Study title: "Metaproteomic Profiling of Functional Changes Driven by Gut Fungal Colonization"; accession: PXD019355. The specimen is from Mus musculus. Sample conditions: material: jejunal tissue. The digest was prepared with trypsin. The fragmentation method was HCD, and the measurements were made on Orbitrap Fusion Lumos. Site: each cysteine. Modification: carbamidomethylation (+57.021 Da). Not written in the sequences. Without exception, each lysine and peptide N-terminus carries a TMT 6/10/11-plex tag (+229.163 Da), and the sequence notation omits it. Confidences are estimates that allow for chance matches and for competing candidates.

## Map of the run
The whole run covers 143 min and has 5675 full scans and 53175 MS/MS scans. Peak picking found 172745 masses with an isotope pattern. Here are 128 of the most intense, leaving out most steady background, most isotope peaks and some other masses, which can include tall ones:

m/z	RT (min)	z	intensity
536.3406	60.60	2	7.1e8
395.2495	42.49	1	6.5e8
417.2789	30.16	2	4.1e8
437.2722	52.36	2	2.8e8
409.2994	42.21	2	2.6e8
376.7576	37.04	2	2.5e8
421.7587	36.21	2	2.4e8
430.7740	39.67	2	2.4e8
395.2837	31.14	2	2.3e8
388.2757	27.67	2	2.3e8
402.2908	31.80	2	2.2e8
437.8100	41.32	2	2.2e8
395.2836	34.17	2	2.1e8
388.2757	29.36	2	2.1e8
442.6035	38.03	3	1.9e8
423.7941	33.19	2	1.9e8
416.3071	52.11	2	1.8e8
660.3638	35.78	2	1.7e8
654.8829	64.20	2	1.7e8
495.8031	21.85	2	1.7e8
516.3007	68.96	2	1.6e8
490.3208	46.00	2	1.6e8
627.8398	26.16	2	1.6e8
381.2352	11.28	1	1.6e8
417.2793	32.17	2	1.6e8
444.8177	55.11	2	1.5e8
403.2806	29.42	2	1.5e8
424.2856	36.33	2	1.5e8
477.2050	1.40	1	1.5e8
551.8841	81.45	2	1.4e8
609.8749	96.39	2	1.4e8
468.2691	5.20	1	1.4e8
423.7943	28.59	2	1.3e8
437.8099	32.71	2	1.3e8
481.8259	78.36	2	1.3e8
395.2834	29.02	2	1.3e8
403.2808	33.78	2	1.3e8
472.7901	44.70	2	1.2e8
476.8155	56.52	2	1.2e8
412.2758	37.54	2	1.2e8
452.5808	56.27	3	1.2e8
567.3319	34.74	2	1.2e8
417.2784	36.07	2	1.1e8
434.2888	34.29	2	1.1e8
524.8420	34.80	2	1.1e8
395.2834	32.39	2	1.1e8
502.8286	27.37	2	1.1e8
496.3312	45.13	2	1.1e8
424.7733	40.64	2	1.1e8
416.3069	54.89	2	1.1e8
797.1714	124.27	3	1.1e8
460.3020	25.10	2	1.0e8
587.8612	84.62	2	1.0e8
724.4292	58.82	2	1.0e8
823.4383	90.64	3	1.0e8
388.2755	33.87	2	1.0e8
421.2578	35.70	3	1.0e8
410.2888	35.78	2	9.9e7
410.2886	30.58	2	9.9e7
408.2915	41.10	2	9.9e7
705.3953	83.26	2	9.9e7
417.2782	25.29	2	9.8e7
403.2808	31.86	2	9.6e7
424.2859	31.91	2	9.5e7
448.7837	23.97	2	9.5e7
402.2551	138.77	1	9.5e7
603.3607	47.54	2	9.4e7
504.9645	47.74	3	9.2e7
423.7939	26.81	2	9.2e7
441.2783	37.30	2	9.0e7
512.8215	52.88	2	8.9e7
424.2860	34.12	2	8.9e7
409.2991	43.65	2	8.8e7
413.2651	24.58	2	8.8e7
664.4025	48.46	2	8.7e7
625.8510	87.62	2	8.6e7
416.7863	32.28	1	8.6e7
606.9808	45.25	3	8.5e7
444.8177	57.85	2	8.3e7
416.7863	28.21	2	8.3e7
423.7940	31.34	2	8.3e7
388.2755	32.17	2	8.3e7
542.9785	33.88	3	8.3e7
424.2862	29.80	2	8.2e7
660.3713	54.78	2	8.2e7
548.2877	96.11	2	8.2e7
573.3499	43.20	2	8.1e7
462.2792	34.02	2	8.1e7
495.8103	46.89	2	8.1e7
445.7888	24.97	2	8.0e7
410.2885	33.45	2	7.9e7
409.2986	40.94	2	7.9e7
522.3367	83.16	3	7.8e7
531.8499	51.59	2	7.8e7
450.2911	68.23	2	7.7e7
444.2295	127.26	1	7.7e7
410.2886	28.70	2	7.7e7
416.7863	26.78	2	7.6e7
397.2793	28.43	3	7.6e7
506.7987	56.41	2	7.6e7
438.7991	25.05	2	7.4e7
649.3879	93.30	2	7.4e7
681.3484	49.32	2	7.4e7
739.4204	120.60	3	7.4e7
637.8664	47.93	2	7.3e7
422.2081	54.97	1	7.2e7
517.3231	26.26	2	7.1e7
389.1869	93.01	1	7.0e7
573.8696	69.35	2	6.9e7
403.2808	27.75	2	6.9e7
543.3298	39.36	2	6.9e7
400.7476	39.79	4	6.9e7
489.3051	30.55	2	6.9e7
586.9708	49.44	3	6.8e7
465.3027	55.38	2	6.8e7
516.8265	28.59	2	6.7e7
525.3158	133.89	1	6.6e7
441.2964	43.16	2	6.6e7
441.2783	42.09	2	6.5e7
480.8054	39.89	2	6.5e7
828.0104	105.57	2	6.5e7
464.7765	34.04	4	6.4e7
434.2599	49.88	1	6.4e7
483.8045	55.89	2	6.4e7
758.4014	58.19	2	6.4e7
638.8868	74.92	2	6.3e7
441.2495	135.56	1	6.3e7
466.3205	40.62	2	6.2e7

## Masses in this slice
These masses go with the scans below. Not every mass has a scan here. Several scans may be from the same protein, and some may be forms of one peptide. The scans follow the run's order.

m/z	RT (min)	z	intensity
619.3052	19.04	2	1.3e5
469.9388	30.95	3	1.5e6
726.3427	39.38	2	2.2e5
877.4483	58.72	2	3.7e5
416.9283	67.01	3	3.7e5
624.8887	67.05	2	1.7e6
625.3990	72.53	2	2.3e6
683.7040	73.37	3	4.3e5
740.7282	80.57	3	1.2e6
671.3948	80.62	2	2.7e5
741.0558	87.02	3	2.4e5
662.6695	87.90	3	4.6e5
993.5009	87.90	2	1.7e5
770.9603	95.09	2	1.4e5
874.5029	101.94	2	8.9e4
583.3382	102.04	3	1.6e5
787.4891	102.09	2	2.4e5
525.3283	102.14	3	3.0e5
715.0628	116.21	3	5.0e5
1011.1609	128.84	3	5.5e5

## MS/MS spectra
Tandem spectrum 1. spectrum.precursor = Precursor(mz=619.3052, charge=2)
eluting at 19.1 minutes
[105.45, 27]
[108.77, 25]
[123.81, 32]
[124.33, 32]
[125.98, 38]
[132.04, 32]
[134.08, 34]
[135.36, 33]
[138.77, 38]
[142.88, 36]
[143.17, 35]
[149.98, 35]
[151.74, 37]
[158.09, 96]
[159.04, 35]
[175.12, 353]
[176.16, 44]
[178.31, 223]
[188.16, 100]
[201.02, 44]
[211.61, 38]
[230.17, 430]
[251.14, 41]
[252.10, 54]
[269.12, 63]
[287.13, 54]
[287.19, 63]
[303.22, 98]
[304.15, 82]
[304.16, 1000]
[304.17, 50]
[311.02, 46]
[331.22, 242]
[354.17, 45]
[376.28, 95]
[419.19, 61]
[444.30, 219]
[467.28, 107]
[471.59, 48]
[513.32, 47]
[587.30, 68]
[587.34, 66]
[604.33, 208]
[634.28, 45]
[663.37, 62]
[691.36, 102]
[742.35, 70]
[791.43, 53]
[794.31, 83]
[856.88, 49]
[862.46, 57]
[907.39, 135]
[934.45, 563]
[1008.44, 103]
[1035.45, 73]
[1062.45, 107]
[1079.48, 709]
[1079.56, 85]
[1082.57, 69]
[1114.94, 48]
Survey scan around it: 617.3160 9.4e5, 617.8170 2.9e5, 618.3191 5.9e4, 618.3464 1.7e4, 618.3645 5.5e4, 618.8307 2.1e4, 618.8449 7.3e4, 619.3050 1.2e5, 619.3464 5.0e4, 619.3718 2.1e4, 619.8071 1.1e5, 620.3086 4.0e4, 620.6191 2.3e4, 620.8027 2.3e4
Assignments: 175.12: y1 +R; 304.16: y2 +E; 419.19: y3 +D; 634.28: y5 +SQ; 794.31: y6 +C; 907.39: y7 +I; 331.22: b1 +T; 444.30: b2 +I; 604.33: b3 +C; 691.36: b4 +S; 934.45: b6 +QD; 158.09: y1-NH3; 287.13: y2-NH3; 303.22: a1; 663.37: a4; 230.17: whole tag
Putative peptide: TICSQDER (prob. 99%)
Source protein: Coronin-1C (Coro1c, Q9WUM4)

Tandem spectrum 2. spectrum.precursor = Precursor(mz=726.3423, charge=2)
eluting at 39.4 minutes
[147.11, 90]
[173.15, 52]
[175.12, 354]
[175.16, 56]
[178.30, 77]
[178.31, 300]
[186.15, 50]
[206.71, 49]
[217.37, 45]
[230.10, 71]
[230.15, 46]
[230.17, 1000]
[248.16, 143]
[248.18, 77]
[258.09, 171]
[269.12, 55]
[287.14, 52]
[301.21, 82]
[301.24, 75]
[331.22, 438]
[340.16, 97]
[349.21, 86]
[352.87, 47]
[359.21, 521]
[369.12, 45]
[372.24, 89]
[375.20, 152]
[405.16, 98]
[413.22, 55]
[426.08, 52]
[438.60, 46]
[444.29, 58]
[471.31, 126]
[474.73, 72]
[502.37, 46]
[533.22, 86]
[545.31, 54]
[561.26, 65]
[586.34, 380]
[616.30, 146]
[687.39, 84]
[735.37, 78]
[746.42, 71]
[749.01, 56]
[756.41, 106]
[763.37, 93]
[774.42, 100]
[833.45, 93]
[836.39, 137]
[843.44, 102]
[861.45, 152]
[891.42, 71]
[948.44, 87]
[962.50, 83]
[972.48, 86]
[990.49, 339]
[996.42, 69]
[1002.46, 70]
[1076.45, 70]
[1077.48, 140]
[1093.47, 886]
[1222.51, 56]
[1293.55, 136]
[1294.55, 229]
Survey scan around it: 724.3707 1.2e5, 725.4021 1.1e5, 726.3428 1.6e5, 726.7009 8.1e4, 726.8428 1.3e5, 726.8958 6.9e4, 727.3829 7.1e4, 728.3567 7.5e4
Assignments: 175.12: y1 +R; 375.20: y3 +AE; 561.26: y5 +GE; 836.39: y7 +FQ; 996.42: y8 +C; 1093.47: y9 +P; 359.21: b1 +E; 616.30: b3 +PC; 763.37: b4 +F; 891.42: b5 +Q; 948.44: b6 +G; 1077.48: b7 +E; 287.14: y2-NH3; 1076.45: y9-NH3; 331.22: a1; 735.37: a4; 405.16: int. PCF; 533.22: int. PCFQ; 230.17: whole tag
Putative peptide: EPCFQGEAER (prob. 99%)
Source protein: CMP-N-acetylneuraminate-beta-galactosamide-alpha-2,3-sialyltransferase 4 (St3gal4, Q91Y74)

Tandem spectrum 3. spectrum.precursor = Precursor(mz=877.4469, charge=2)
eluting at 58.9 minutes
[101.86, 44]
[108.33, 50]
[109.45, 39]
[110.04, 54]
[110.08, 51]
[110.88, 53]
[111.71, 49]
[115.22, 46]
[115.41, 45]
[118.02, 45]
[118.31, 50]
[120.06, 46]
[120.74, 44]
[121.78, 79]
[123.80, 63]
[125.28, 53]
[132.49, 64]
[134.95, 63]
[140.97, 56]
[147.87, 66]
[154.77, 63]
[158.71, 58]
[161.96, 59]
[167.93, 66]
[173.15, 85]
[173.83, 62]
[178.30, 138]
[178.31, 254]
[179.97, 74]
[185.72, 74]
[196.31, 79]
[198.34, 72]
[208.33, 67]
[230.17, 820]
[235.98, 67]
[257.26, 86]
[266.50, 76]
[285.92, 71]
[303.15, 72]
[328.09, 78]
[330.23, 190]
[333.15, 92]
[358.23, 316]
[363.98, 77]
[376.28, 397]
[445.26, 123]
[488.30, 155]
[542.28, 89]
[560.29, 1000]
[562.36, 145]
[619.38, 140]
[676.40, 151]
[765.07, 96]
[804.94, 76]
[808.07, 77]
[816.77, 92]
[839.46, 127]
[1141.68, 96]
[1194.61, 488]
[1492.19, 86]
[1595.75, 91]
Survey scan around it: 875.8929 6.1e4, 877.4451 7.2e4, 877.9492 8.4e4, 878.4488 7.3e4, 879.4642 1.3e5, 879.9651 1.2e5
Assignments: 376.28: y1 +K; 562.36: y2 +W; 619.38: y3 +G; 676.40: y4 +G; 839.46: y5 +Y; 1194.61: y9; 358.23: b1 +Q; 445.26: b2 +S; 560.29: b3 +D; 542.28: b3-H2O; 330.23: a1; 230.17: whole tag
Putative peptide: QSDPSGNYGGWK (prob. 99%)
Source protein: Proteasome subunit alpha type-4 (Psma4, Q9R1P0)

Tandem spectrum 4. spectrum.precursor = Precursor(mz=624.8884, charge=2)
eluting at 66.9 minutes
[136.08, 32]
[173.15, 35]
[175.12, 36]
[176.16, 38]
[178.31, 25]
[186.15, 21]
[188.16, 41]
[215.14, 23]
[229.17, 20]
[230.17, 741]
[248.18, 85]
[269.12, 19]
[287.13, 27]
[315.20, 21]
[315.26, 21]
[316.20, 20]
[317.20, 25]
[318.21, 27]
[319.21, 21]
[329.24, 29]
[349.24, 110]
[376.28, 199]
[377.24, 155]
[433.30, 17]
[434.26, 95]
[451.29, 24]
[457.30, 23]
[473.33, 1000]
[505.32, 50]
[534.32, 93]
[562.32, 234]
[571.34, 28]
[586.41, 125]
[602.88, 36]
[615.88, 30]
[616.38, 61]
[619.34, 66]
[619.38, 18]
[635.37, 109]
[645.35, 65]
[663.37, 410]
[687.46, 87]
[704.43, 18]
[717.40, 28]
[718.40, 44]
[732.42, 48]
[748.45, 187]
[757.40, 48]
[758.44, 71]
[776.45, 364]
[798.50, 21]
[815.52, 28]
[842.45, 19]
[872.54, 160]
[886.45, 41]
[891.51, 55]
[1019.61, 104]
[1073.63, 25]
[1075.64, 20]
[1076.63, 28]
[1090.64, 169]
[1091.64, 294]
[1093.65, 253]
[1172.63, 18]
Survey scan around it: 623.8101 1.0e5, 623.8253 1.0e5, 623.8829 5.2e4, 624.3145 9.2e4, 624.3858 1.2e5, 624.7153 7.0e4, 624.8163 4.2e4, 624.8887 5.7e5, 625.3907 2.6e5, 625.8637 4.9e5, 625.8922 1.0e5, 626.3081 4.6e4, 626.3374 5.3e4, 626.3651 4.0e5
Assignments: 376.28: y1 +K; 473.33: y2 +P; 586.41: y3 +L; 687.46: y4 +T; 815.52: y5 +Q; 872.54: y6 +G; 377.24: b1 +F; 434.26: b2 +G; 562.32: b3 +Q; 663.37: b4 +T; 776.45: b5 +L; 798.50: y5-NH3; 645.35: b4-H2O; 758.44: b5-H2O; 349.24: a1; 534.32: a3; 635.37: a4; 748.45: a5; 615.88: precursor-H2O++; 616.38: precursor-NH3++; 215.14: int. TL; 269.12: int. GQT-H2O; 287.13: int. GQT; 230.17: whole tag
Putative peptide: FGQTLPK (prob. 99%)
Source protein: Diamine oxidase [copper-containing] (Aoc1, Q8JZQ5)

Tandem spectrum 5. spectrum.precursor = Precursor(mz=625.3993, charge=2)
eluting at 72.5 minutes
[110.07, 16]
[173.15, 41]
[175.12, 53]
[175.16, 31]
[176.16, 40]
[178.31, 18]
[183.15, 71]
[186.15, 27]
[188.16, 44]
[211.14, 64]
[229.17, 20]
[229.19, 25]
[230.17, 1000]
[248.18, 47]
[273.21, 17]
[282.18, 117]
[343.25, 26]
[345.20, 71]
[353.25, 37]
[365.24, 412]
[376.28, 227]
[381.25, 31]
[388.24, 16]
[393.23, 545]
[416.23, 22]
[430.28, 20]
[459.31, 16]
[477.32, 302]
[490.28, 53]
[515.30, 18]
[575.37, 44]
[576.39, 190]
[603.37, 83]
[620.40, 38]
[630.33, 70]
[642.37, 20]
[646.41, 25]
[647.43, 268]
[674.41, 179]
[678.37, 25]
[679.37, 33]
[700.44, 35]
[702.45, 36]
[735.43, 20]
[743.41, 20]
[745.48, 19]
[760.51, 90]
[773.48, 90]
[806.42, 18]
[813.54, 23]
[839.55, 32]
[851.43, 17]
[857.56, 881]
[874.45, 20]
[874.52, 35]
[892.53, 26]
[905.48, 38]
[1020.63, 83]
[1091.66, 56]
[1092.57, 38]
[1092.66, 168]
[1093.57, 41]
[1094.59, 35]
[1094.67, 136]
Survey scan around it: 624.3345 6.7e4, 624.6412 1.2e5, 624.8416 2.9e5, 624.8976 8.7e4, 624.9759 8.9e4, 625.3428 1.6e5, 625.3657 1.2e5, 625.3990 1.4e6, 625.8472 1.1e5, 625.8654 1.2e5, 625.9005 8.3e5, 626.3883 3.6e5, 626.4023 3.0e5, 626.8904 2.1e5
Assignments: 376.28: y1 +K; 477.32: y2 +T; 576.39: y3 +V; 647.43: y4 +A; 760.51: y5 +L; 857.56: y6 +P; 393.23: b1 +Y; 490.28: b2 +P; 603.37: b3 +L; 674.41: b4 +A; 773.48: b5 +V; 874.52: b6 +T; 459.31: y2-H2O; 839.55: y6-H2O; 365.24: a1; 575.37: a3; 646.41: a4; 745.48: a5; 183.15: int. PL-CO; 211.14: int. PL; 282.18: int. PLA; 381.25: int. PLAV; 230.17: whole tag
Putative peptide: YPLAVTK (prob. 99%)
Source protein: Diamine oxidase [copper-containing] (Aoc1, Q8JZQ5)

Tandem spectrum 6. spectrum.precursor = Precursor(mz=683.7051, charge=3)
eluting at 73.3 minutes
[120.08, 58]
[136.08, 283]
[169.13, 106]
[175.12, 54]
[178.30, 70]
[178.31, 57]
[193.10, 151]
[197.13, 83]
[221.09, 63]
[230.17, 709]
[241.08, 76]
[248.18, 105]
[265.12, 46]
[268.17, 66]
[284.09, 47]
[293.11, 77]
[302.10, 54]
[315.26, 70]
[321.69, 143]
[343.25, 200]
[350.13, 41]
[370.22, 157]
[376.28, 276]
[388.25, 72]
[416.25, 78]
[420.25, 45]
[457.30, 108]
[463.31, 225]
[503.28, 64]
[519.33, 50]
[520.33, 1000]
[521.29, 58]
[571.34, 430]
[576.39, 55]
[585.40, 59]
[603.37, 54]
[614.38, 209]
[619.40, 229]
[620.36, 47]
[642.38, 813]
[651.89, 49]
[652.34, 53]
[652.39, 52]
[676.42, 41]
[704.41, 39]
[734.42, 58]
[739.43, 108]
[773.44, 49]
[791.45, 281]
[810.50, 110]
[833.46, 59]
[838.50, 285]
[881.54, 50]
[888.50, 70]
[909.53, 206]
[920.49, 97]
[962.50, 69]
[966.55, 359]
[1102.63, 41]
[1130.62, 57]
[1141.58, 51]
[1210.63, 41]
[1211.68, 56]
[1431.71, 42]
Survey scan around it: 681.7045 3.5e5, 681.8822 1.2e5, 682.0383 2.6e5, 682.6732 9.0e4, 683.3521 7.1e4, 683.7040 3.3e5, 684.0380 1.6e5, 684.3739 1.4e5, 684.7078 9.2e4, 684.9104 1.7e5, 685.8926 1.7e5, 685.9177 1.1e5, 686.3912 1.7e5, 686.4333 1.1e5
Assignments: 376.28: y1 +K; 463.31: y2 +S; 520.33: y3 +G; 619.40: y4 +V; 734.42: y5 +D; 791.45: y6 +G; 920.49: y7 +E; 343.25: b1 +L; 457.30: b2 +N; 571.34: b3 +N; 642.38: b4 +A; 739.43: b5 +P; 838.50: b6 +V; 909.53: b7 +A; 966.55: b8 +G; 773.44: y6-H2O; 315.26: a1; 614.38: a4; 810.50: a6; 881.54: a7; 169.13: int. PV-CO; 193.10: int. GY-CO; 197.13: int. PV; 221.09: int. GY; 265.12: int. YE-CO; 268.17: int. APV; 284.09: int. EGD-H2O; 293.11: int. YE; 302.10: int. EGD; 350.13: int. GYE; 136.08: Y immonium; 230.17: whole tag
Putative peptide: LNNAPVAGYEGDVGSK (prob. 99%)
Source protein: CMP-N-acetylneuraminate-beta-galactosamide-alpha-2,3-sialyltransferase 4 (St3gal4, Q91Y74)

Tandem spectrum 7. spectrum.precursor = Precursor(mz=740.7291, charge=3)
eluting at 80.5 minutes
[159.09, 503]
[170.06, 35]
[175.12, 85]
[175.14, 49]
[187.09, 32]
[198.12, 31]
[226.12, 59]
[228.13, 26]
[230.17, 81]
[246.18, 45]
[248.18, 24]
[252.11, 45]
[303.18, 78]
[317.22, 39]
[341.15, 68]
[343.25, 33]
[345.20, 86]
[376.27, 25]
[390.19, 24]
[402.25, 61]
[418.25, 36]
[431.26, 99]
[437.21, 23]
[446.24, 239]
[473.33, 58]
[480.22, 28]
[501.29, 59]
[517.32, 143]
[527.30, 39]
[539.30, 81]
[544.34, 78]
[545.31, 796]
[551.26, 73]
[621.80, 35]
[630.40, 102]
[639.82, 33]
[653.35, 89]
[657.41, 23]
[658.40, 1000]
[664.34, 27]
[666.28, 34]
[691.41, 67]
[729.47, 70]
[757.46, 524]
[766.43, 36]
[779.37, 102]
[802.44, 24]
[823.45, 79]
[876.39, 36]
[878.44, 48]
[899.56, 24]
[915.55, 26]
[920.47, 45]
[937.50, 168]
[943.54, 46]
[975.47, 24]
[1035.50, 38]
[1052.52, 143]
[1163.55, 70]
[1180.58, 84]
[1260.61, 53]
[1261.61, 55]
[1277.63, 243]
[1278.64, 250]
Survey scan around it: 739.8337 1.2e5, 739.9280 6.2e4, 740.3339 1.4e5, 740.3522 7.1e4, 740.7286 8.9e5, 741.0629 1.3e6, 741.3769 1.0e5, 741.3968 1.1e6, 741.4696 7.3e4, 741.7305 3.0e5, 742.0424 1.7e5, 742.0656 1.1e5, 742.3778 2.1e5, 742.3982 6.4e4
Assignments: 175.12: y1 +R; 303.18: y2 +Q; 402.25: y3 +V; 539.30: y4 +H; 653.35: y5 +N; 766.43: y6 +L; 823.45: y7 +G; 937.50: y8 +N; 1052.52: y9 +D; 1180.58: y10 +Q; 1277.63: y11 +P; 345.20: b1 +D; 446.24: b2 +T; 545.31: b3 +V; 658.40: b4 +I; 757.46: b5 +V; 943.54: b6 +W; 920.47: y8-NH3; 1035.50: y9-NH3; 1163.55: y10-NH3; 1260.61: y11-NH3; 527.30: b3-H2O; 418.25: a2; 517.32: a3; 630.40: a4; 729.47: a5; 915.55: a6; 198.12: int. PQ-CO; 226.12: int. PQ; 228.13: int. LN; 252.11: int. NH; 341.15: int. PQD; 159.09: W immonium; 230.17: whole tag; 1261.61: y11-NH3 isotope; 1278.64: y11 isotope
Putative peptide: DTVIVWPQDNGLNHVQR (prob. 99%)
Source protein: Diamine oxidase [copper-containing] (Aoc1, Q8JZQ5)

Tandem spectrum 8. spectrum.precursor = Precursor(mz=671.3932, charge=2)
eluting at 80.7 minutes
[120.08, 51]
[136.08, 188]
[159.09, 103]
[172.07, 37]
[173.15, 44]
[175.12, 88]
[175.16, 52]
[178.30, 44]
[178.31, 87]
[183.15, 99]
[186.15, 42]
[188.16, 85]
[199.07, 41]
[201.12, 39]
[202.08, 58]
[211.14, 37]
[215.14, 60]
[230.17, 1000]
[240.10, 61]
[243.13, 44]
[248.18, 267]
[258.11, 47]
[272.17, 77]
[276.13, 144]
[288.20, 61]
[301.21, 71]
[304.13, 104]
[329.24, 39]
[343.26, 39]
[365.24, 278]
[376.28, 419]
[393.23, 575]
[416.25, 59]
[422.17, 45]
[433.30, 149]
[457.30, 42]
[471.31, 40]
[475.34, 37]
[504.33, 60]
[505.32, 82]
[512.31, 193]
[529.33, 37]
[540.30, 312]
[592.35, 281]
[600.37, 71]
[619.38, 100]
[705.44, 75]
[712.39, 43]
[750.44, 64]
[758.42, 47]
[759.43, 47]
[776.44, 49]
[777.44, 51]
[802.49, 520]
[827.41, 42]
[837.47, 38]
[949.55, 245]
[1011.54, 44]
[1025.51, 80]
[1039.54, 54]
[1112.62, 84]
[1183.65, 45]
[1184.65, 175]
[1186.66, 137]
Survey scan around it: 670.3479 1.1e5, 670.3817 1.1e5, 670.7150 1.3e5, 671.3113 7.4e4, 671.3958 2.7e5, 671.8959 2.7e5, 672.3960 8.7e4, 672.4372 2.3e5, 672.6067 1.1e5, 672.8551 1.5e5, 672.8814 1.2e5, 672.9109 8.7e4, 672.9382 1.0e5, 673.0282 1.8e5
Assignments: 376.28: y1 +K; 505.32: y2 +E; 592.35: y3 +S; 705.44: y4 +I; 802.49: y5 +P; 949.55: y6 +F; 393.23: b1 +Y; 540.30: b2 +F; 750.44: b4 +PI; 837.47: b5 +S; 365.24: a1; 512.31: a2; 183.15: int. PI-CO; 201.12: int. IS; 211.14: int. PI; 120.08: F immonium; 136.08: Y immonium; 230.17: whole tag
Putative peptide: YFPISEK (prob. 99%)
Source protein: CMP-N-acetylneuraminate-beta-galactosamide-alpha-2,3-sialyltransferase 4 (St3gal4, Q91Y74)

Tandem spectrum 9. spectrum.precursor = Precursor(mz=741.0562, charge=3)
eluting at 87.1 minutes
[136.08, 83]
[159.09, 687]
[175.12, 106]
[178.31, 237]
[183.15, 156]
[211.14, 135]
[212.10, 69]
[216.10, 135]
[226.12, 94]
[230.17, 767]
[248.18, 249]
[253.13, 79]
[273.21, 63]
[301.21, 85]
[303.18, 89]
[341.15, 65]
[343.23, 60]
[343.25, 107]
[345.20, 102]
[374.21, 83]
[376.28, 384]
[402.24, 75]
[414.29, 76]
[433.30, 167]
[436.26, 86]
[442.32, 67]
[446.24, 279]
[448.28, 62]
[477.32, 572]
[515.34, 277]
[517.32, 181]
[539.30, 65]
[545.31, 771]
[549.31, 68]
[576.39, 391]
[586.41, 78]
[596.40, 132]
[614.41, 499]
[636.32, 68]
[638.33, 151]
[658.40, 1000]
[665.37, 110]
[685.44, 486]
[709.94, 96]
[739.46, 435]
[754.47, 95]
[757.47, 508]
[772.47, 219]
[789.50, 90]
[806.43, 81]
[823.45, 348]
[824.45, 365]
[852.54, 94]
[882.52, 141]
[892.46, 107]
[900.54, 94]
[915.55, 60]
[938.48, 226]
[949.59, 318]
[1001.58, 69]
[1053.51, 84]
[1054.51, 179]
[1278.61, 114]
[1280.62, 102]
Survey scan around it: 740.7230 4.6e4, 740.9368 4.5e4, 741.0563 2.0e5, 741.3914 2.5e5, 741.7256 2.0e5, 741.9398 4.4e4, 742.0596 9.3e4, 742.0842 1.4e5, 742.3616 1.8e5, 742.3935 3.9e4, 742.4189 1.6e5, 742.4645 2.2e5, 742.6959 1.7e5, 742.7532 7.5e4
Against scan 7, this peptide measures about 0.98 Da heavier. Recurring here: that scan's b3, b4, b5, y1, y2, y3, y4 and y7. Shifted by that mass: that scan's y8 to 938.48, y9 to 1053.51, y11 to 1278.61.
Assignments: 175.12: y1 +R; 303.18: y2 +Q; 402.24: y3 +V; 539.30: y4 +H; 823.45: y7 +GLN; 938.48: y8 +N[Deamidated]; 1053.51: y9 +D; 1278.61: y11 +PQ; 345.20: b1 +D; 446.24: b2 +T; 545.31: b3 +V; 658.40: b4 +I; 757.47: b5 +V; 636.32: y5-NH3; 806.43: y7-NH3; 739.46: b5-H2O; 517.32: a3; 341.15: int. PQD; 159.09: W immonium; 230.17: whole tag; 824.45: y7 isotope
Putative peptide: DTVIVWPQDN[Deamidated]GLNHVQR (prob. 99%)
Source protein: Diamine oxidase [copper-containing] (Aoc1, Q8JZQ5)

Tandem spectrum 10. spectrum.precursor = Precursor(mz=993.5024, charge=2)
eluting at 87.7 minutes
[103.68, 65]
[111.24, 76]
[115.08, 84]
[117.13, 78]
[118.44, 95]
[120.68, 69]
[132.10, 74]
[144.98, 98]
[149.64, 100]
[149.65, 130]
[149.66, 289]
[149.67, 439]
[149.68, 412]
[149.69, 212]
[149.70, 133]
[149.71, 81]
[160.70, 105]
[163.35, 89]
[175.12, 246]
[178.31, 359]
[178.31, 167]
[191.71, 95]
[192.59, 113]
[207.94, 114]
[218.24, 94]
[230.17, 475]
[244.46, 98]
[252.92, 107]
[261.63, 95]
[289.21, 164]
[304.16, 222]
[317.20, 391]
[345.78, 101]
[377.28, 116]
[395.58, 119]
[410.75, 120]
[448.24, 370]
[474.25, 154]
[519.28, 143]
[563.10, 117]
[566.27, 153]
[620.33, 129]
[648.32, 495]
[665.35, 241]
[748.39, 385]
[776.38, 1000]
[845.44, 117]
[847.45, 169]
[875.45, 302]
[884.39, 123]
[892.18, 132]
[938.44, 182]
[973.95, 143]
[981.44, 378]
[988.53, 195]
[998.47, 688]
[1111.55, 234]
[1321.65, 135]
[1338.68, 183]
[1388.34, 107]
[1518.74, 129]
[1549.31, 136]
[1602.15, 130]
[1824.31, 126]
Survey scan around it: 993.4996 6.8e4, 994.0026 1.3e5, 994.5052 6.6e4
Assignments: 175.12: y1 +R; 304.16: y2 +E; 998.47: y8; 1111.55: y9 +L; 1338.68: y11 +QV; 317.20: b1 +S; 448.24: b2 +M; 519.28: b3 +A; 648.32: b4 +E; 776.38: b5 +Q; 875.45: b6 +V; 988.53: b7 +L; 884.39: y7-NH3; 981.44: y8-NH3; 1321.65: y11-NH3; 289.21: a1; 620.33: a4; 748.39: a5; 847.45: a6; 566.27: int. PPGWQ; 230.17: whole tag
Putative peptide: SMAEQVLPPGWQEER (prob. 99%)
Source protein: Diamine oxidase [copper-containing] (Aoc1, Q8JZQ5)

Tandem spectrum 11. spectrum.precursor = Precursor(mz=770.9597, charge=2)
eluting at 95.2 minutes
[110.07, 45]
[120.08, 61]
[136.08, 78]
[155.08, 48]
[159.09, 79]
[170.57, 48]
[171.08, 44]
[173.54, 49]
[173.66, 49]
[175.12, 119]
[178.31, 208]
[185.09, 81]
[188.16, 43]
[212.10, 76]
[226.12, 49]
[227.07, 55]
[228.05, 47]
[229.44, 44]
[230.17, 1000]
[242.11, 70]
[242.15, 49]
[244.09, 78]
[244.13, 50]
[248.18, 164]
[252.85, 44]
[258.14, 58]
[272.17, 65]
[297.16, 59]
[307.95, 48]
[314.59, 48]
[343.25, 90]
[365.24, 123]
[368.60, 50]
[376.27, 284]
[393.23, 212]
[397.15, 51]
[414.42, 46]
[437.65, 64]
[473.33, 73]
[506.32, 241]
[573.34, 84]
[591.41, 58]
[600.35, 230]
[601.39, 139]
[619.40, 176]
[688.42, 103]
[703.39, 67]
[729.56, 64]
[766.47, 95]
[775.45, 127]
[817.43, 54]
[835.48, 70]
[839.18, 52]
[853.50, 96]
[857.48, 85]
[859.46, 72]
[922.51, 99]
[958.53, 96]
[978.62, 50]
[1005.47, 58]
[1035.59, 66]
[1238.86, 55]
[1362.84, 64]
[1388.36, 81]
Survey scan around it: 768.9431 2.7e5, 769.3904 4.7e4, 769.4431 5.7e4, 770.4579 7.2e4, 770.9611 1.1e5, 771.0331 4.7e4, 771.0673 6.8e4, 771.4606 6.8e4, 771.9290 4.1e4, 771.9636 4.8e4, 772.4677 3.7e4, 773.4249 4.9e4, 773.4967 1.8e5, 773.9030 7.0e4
Assignments: 376.27: y1 +K; 601.39: y3 +PQ; 688.42: y4 +S; 775.45: y5 +S; 922.51: y6 +F; 1035.59: y7 +L; 393.23: b1 +Y; 506.32: b2 +L; 619.40: b3 +L; 766.47: b4 +F; 853.50: b5 +S; 835.48: b5-H2O; 365.24: a1; 591.41: a3; 120.08: F immonium; 136.08: Y immonium; 230.17: whole tag
Putative peptide: YLLFSSPQK (prob. 99%)
Source protein: Diamine oxidase [copper-containing] (Aoc1, Q8JZQ5)

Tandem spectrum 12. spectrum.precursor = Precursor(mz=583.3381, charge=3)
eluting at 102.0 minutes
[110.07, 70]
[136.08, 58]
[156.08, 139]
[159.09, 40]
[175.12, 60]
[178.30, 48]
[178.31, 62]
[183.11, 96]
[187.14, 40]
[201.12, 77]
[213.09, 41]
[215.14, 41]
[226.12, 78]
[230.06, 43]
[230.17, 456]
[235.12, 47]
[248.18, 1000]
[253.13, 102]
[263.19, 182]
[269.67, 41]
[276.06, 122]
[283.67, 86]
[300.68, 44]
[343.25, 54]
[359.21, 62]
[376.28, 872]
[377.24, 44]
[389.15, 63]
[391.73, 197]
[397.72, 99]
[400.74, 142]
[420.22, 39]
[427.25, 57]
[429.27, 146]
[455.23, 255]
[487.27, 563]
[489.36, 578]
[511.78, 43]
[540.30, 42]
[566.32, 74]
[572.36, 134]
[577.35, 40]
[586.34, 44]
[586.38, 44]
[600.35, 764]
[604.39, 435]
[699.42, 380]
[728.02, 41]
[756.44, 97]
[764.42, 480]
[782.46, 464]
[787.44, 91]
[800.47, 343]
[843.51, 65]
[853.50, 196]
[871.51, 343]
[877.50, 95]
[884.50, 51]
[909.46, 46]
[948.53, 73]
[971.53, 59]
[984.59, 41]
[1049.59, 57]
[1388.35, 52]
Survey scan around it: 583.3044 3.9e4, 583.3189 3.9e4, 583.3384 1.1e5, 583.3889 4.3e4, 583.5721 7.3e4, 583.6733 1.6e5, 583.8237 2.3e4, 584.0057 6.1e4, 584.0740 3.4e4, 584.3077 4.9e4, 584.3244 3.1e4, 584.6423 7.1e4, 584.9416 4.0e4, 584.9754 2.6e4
Assignments: 376.28: y1 +K; 489.36: y2 +I; 604.39: y3 +D; 764.42: y4 +C; 877.50: y5 +L; 948.53: y6 +A; 1049.59: y7 +T; 359.21: b1 +E; 487.27: b2 +Q; 600.35: b3 +L; 699.42: b4 +V; 800.47: b5 +T; 871.51: b6 +A; 984.59: b7 +L; 586.38: y3-H2O; 566.32: y8-NH3++; 782.46: b5-H2O; 853.50: b6-H2O; 572.36: a3; 843.51: a6; 183.11: int. VT-H2O; 201.12: int. VT; 276.06: int. CD; 389.15: int. LCD; 230.17: whole tag
Putative peptide: EQLVTALCDIK (prob. 99%)
Source protein: Proteasome subunit alpha type-4 (Psma4, Q9R1P0)

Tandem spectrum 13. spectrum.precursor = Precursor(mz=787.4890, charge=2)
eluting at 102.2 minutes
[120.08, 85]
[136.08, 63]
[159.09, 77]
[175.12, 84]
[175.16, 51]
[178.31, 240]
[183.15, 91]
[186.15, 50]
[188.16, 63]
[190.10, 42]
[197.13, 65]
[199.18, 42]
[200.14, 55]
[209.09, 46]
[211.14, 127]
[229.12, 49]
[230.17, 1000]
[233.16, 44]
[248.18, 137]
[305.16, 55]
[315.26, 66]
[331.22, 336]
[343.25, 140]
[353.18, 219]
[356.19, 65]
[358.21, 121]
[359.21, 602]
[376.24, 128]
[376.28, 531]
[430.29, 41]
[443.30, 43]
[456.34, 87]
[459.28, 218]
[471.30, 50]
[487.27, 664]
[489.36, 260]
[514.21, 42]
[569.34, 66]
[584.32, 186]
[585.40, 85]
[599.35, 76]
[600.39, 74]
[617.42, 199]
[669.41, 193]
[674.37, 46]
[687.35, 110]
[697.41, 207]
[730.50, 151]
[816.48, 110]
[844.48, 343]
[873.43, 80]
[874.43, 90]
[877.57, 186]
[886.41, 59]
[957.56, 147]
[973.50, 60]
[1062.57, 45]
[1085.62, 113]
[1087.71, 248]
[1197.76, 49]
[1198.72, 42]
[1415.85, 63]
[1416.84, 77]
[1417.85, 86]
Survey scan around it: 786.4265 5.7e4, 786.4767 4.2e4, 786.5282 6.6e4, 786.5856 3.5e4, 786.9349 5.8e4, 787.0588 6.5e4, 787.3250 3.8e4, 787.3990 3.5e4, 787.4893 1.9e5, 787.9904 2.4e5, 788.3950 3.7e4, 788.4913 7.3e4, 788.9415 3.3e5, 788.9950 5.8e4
Assignments: 376.28: y1 +K; 489.36: y2 +L; 617.42: y3 +Q; 730.50: y4 +L; 877.57: y5 +F; 1087.71: y7 +PI; 359.21: b1 +E; 487.27: b2 +Q; 584.32: b3 +P; 697.41: b4 +I; 844.48: b5 +F; 957.56: b6 +L; 1085.62: b7 +Q; 600.39: y3-NH3; 331.22: a1; 459.28: a2; 669.41: a4; 816.48: a5; 183.15: int. PI-CO; 211.14: int. PI; 358.21: int. PIF; 471.30: int. PIFL; 599.35: int. PIFLQ; 120.08: F immonium; 230.17: whole tag
Putative peptide: EQPIFLQLK (prob. 99%)
Source protein: CMP-N-acetylneuraminate-beta-galactosamide-alpha-2,3-sialyltransferase 4 (St3gal4, Q91Y74)

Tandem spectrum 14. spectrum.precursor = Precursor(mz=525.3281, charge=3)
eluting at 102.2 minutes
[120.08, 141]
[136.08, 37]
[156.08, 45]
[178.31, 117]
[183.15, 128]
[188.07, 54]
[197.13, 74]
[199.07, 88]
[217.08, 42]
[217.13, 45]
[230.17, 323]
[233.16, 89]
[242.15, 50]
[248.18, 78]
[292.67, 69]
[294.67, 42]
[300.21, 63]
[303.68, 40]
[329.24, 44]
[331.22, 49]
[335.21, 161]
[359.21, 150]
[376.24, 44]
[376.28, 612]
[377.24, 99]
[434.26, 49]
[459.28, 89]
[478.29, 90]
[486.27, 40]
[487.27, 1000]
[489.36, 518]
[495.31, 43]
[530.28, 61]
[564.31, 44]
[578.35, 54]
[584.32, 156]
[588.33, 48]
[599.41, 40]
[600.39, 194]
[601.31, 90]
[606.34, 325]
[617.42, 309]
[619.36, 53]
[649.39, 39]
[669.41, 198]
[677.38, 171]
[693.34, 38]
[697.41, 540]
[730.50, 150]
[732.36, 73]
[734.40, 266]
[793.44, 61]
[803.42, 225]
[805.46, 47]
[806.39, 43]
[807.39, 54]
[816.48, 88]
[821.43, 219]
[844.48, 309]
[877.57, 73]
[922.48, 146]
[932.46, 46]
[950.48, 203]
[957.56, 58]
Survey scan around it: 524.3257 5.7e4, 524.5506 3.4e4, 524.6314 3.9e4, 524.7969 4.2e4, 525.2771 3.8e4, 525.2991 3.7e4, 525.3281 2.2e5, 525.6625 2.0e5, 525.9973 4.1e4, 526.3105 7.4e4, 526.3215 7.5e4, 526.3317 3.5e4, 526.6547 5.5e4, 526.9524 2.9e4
Same neutral mass as scan 13, in a different charge state and at about the same time. Shared peaks include that scan's b4, b5, b6, y1, y2, y3, y4 and y5.
Assignments: 376.28: y1 +K; 489.36: y2 +L; 617.42: y3 +Q; 730.50: y4 +L; 877.57: y5 +F; 359.21: b1 +E; 487.27: b2 +Q; 584.32: b3 +P; 697.41: b4 +I; 844.48: b5 +F; 957.56: b6 +L; 599.41: y3-H2O; 600.39: y3-NH3; 331.22: a1; 459.28: a2; 669.41: a4; 816.48: a5; 242.15: int. LQ; 486.27: int. QPIF; 120.08: F immonium; 230.17: whole tag
Putative peptide: EQPIFLQLK (prob. 99%)
Source protein: CMP-N-acetylneuraminate-beta-galactosamide-alpha-2,3-sialyltransferase 4 (St3gal4, Q91Y74)

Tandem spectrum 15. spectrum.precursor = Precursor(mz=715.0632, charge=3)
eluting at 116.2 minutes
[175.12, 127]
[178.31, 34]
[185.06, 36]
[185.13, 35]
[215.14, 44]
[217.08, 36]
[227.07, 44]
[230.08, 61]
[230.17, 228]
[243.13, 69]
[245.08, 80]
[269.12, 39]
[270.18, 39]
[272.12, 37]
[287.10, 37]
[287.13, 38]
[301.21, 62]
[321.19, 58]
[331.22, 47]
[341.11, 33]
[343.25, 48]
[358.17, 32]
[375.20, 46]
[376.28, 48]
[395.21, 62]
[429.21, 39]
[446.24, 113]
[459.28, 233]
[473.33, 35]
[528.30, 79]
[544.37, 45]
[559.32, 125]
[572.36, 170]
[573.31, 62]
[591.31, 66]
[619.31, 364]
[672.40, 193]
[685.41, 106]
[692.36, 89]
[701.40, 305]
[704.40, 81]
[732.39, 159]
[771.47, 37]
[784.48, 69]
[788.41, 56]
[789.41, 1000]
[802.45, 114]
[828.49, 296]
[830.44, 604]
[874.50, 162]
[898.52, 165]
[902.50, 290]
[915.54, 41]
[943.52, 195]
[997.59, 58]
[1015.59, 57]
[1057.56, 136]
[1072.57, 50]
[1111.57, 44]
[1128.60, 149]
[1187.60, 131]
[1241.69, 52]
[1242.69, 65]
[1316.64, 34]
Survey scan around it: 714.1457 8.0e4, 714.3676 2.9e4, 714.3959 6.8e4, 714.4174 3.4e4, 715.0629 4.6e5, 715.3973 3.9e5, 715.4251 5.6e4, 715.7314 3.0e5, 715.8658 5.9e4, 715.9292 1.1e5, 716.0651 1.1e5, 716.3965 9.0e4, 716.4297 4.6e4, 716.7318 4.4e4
Assignments: 175.12: y1 +R; 375.20: y3 +AE; 446.24: y4 +A; 559.32: y5 +L; 672.40: y6 +L; 771.47: y7 +V; 828.49: y8 +G; 943.52: y9 +D; 1057.56: y10 +N; 1128.60: y11 +A; 1241.69: y12 +L; 301.21: b1 +A; 459.28: b3 +GT; 619.31: b4 +C; 732.39: b5 +L; 789.41: b6 +G; 902.50: b7 +I; 1015.59: b8 +L; 287.13: y2-NH3; 358.17: y3-NH3; 429.21: y4-NH3; 1111.57: y11-NH3; 591.31: a4; 704.40: a5; 874.50: a7; 185.13: int. LA; 230.08: int. ND; 270.18: int. GVL; 272.12: int. DGV; 287.10: int. NDG; 230.17: whole tag; 1242.69: y12 isotope
Putative peptide: AGTCLGILANDGVLLAAER (prob. 99%)
Source protein: Proteasome subunit alpha type-4 (Psma4, Q9R1P0)

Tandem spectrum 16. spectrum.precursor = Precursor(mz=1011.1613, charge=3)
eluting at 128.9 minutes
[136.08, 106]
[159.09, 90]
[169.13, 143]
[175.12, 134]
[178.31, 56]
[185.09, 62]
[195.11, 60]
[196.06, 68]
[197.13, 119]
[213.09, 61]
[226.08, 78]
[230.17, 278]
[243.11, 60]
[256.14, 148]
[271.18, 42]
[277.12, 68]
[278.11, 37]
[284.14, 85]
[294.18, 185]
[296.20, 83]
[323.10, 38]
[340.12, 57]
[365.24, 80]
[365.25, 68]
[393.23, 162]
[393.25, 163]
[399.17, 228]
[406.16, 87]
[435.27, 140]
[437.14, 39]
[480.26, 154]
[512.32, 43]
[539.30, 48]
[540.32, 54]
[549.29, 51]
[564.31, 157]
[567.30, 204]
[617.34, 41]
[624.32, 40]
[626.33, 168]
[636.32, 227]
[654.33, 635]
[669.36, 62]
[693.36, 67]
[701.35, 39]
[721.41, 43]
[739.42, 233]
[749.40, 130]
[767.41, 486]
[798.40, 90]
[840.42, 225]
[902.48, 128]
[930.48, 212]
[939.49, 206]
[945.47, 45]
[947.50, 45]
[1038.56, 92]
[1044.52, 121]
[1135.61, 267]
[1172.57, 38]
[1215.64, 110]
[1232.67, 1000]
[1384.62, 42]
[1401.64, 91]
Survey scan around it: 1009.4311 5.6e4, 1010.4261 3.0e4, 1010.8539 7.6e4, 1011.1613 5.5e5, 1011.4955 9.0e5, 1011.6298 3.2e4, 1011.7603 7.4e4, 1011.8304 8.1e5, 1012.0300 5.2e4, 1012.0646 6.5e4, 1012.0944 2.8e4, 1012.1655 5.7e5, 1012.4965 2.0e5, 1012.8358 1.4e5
Assignments: 175.12: y1 +R; 435.27: y3 +FL; 564.31: y4 +E; 693.36: y5 +E; 840.42: y6 +F; 939.49: y7 +V; 1038.56: y8 +V; 1135.61: y9 +P; 1232.67: y10 +P; 393.23: b1 +Y; 480.26: b2 +S; 567.30: b3 +S; 654.33: b4 +S; 767.41: b5 +L; 930.48: b6 +Y; 1044.52: b7 +N; 1172.57: b8 +Q; 1401.64: b10 +ND; 271.18: y2-NH3; 1215.64: y10-NH3; 549.29: b3-H2O; 636.32: b4-H2O; 749.40: b5-H2O; 1384.62: b10-NH3; 365.24: a1; 539.30: a3; 626.33: a4; 739.42: a5; 902.48: a6; 169.13: int. PV-CO; 185.09: int. DP-CO; 195.11: int. PP; 197.13: int. PV; 213.09: int. DP; 243.11: int. NQ; 256.14: int. PW-CO; 277.12: int. FE; 278.11: int. YN; 284.14: int. PW; 294.18: int. PPV; 296.20: int. PVV; 393.25: int. PPVV; 399.17: int. DPW; 406.16: int. FEE; 540.32: int. PPVVF; 669.36: int. PPVVFE; 701.35: int. PVVFEE; 136.08: Y immonium; 159.09: W immonium; 230.17: whole tag
Putative peptide: YSSSLYNQNDPWDPPVVFEEFLR (prob. 99%)
Source protein: Diamine oxidase [copper-containing] (Aoc1, Q8JZQ5)

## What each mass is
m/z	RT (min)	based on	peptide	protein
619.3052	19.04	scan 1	TICSQDER	Coro1c
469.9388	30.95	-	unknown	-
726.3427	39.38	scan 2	EPCFQGEAER	St3gal4
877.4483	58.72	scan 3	QSDPSGNYGGWK	Psma4
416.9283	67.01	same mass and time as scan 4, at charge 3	FGQTLPK	Aoc1
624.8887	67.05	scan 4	FGQTLPK	Aoc1
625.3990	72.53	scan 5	YPLAVTK	Aoc1
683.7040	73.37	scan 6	LNNAPVAGYEGDVGSK	St3gal4
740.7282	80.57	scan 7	DTVIVWPQDNGLNHVQR	Aoc1
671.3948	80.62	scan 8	YFPISEK	St3gal4
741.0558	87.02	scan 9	DTVIVWPQDN[Deamidated]GLNHVQR	Aoc1
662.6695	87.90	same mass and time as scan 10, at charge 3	SMAEQVLPPGWQEER	Aoc1
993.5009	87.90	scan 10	SMAEQVLPPGWQEER	Aoc1
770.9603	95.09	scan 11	YLLFSSPQK	Aoc1
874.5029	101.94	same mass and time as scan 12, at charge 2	EQLVTALCDIK	Psma4
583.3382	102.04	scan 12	EQLVTALCDIK	Psma4
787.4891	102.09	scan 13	EQPIFLQLK	St3gal4
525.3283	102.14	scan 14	EQPIFLQLK	St3gal4
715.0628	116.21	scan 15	AGTCLGILANDGVLLAAER	Psma4
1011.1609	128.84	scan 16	YSSSLYNQNDPWDPPVVFEEFLR	Aoc1

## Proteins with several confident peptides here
- Scans 2, 6, 8, 13 and 14: 4 peptides of CMP-N-acetylneuraminate-beta-galactosamide-alpha-2,3-sialyltransferase 4 (St3gal4, Q91Y74). These scans cover residues 36-42, 44-53, 65-73 and 147-162 of its 333 residues.
- Scans 3, 12 and 15: 3 peptides of Proteasome subunit alpha type-4 (Psma4, Q9R1P0). These scans cover residues 31-49, 108-118 and 149-160 of its 261 residues.
- Scans 4, 5, 7, 9, 10, 11 and 16: 6 peptides of Diamine oxidase [copper-containing] (Aoc1, Q8JZQ5). These scans cover residues 569-584, 599-613, 620-626, 633-655 and 712-728 of its 751 residues.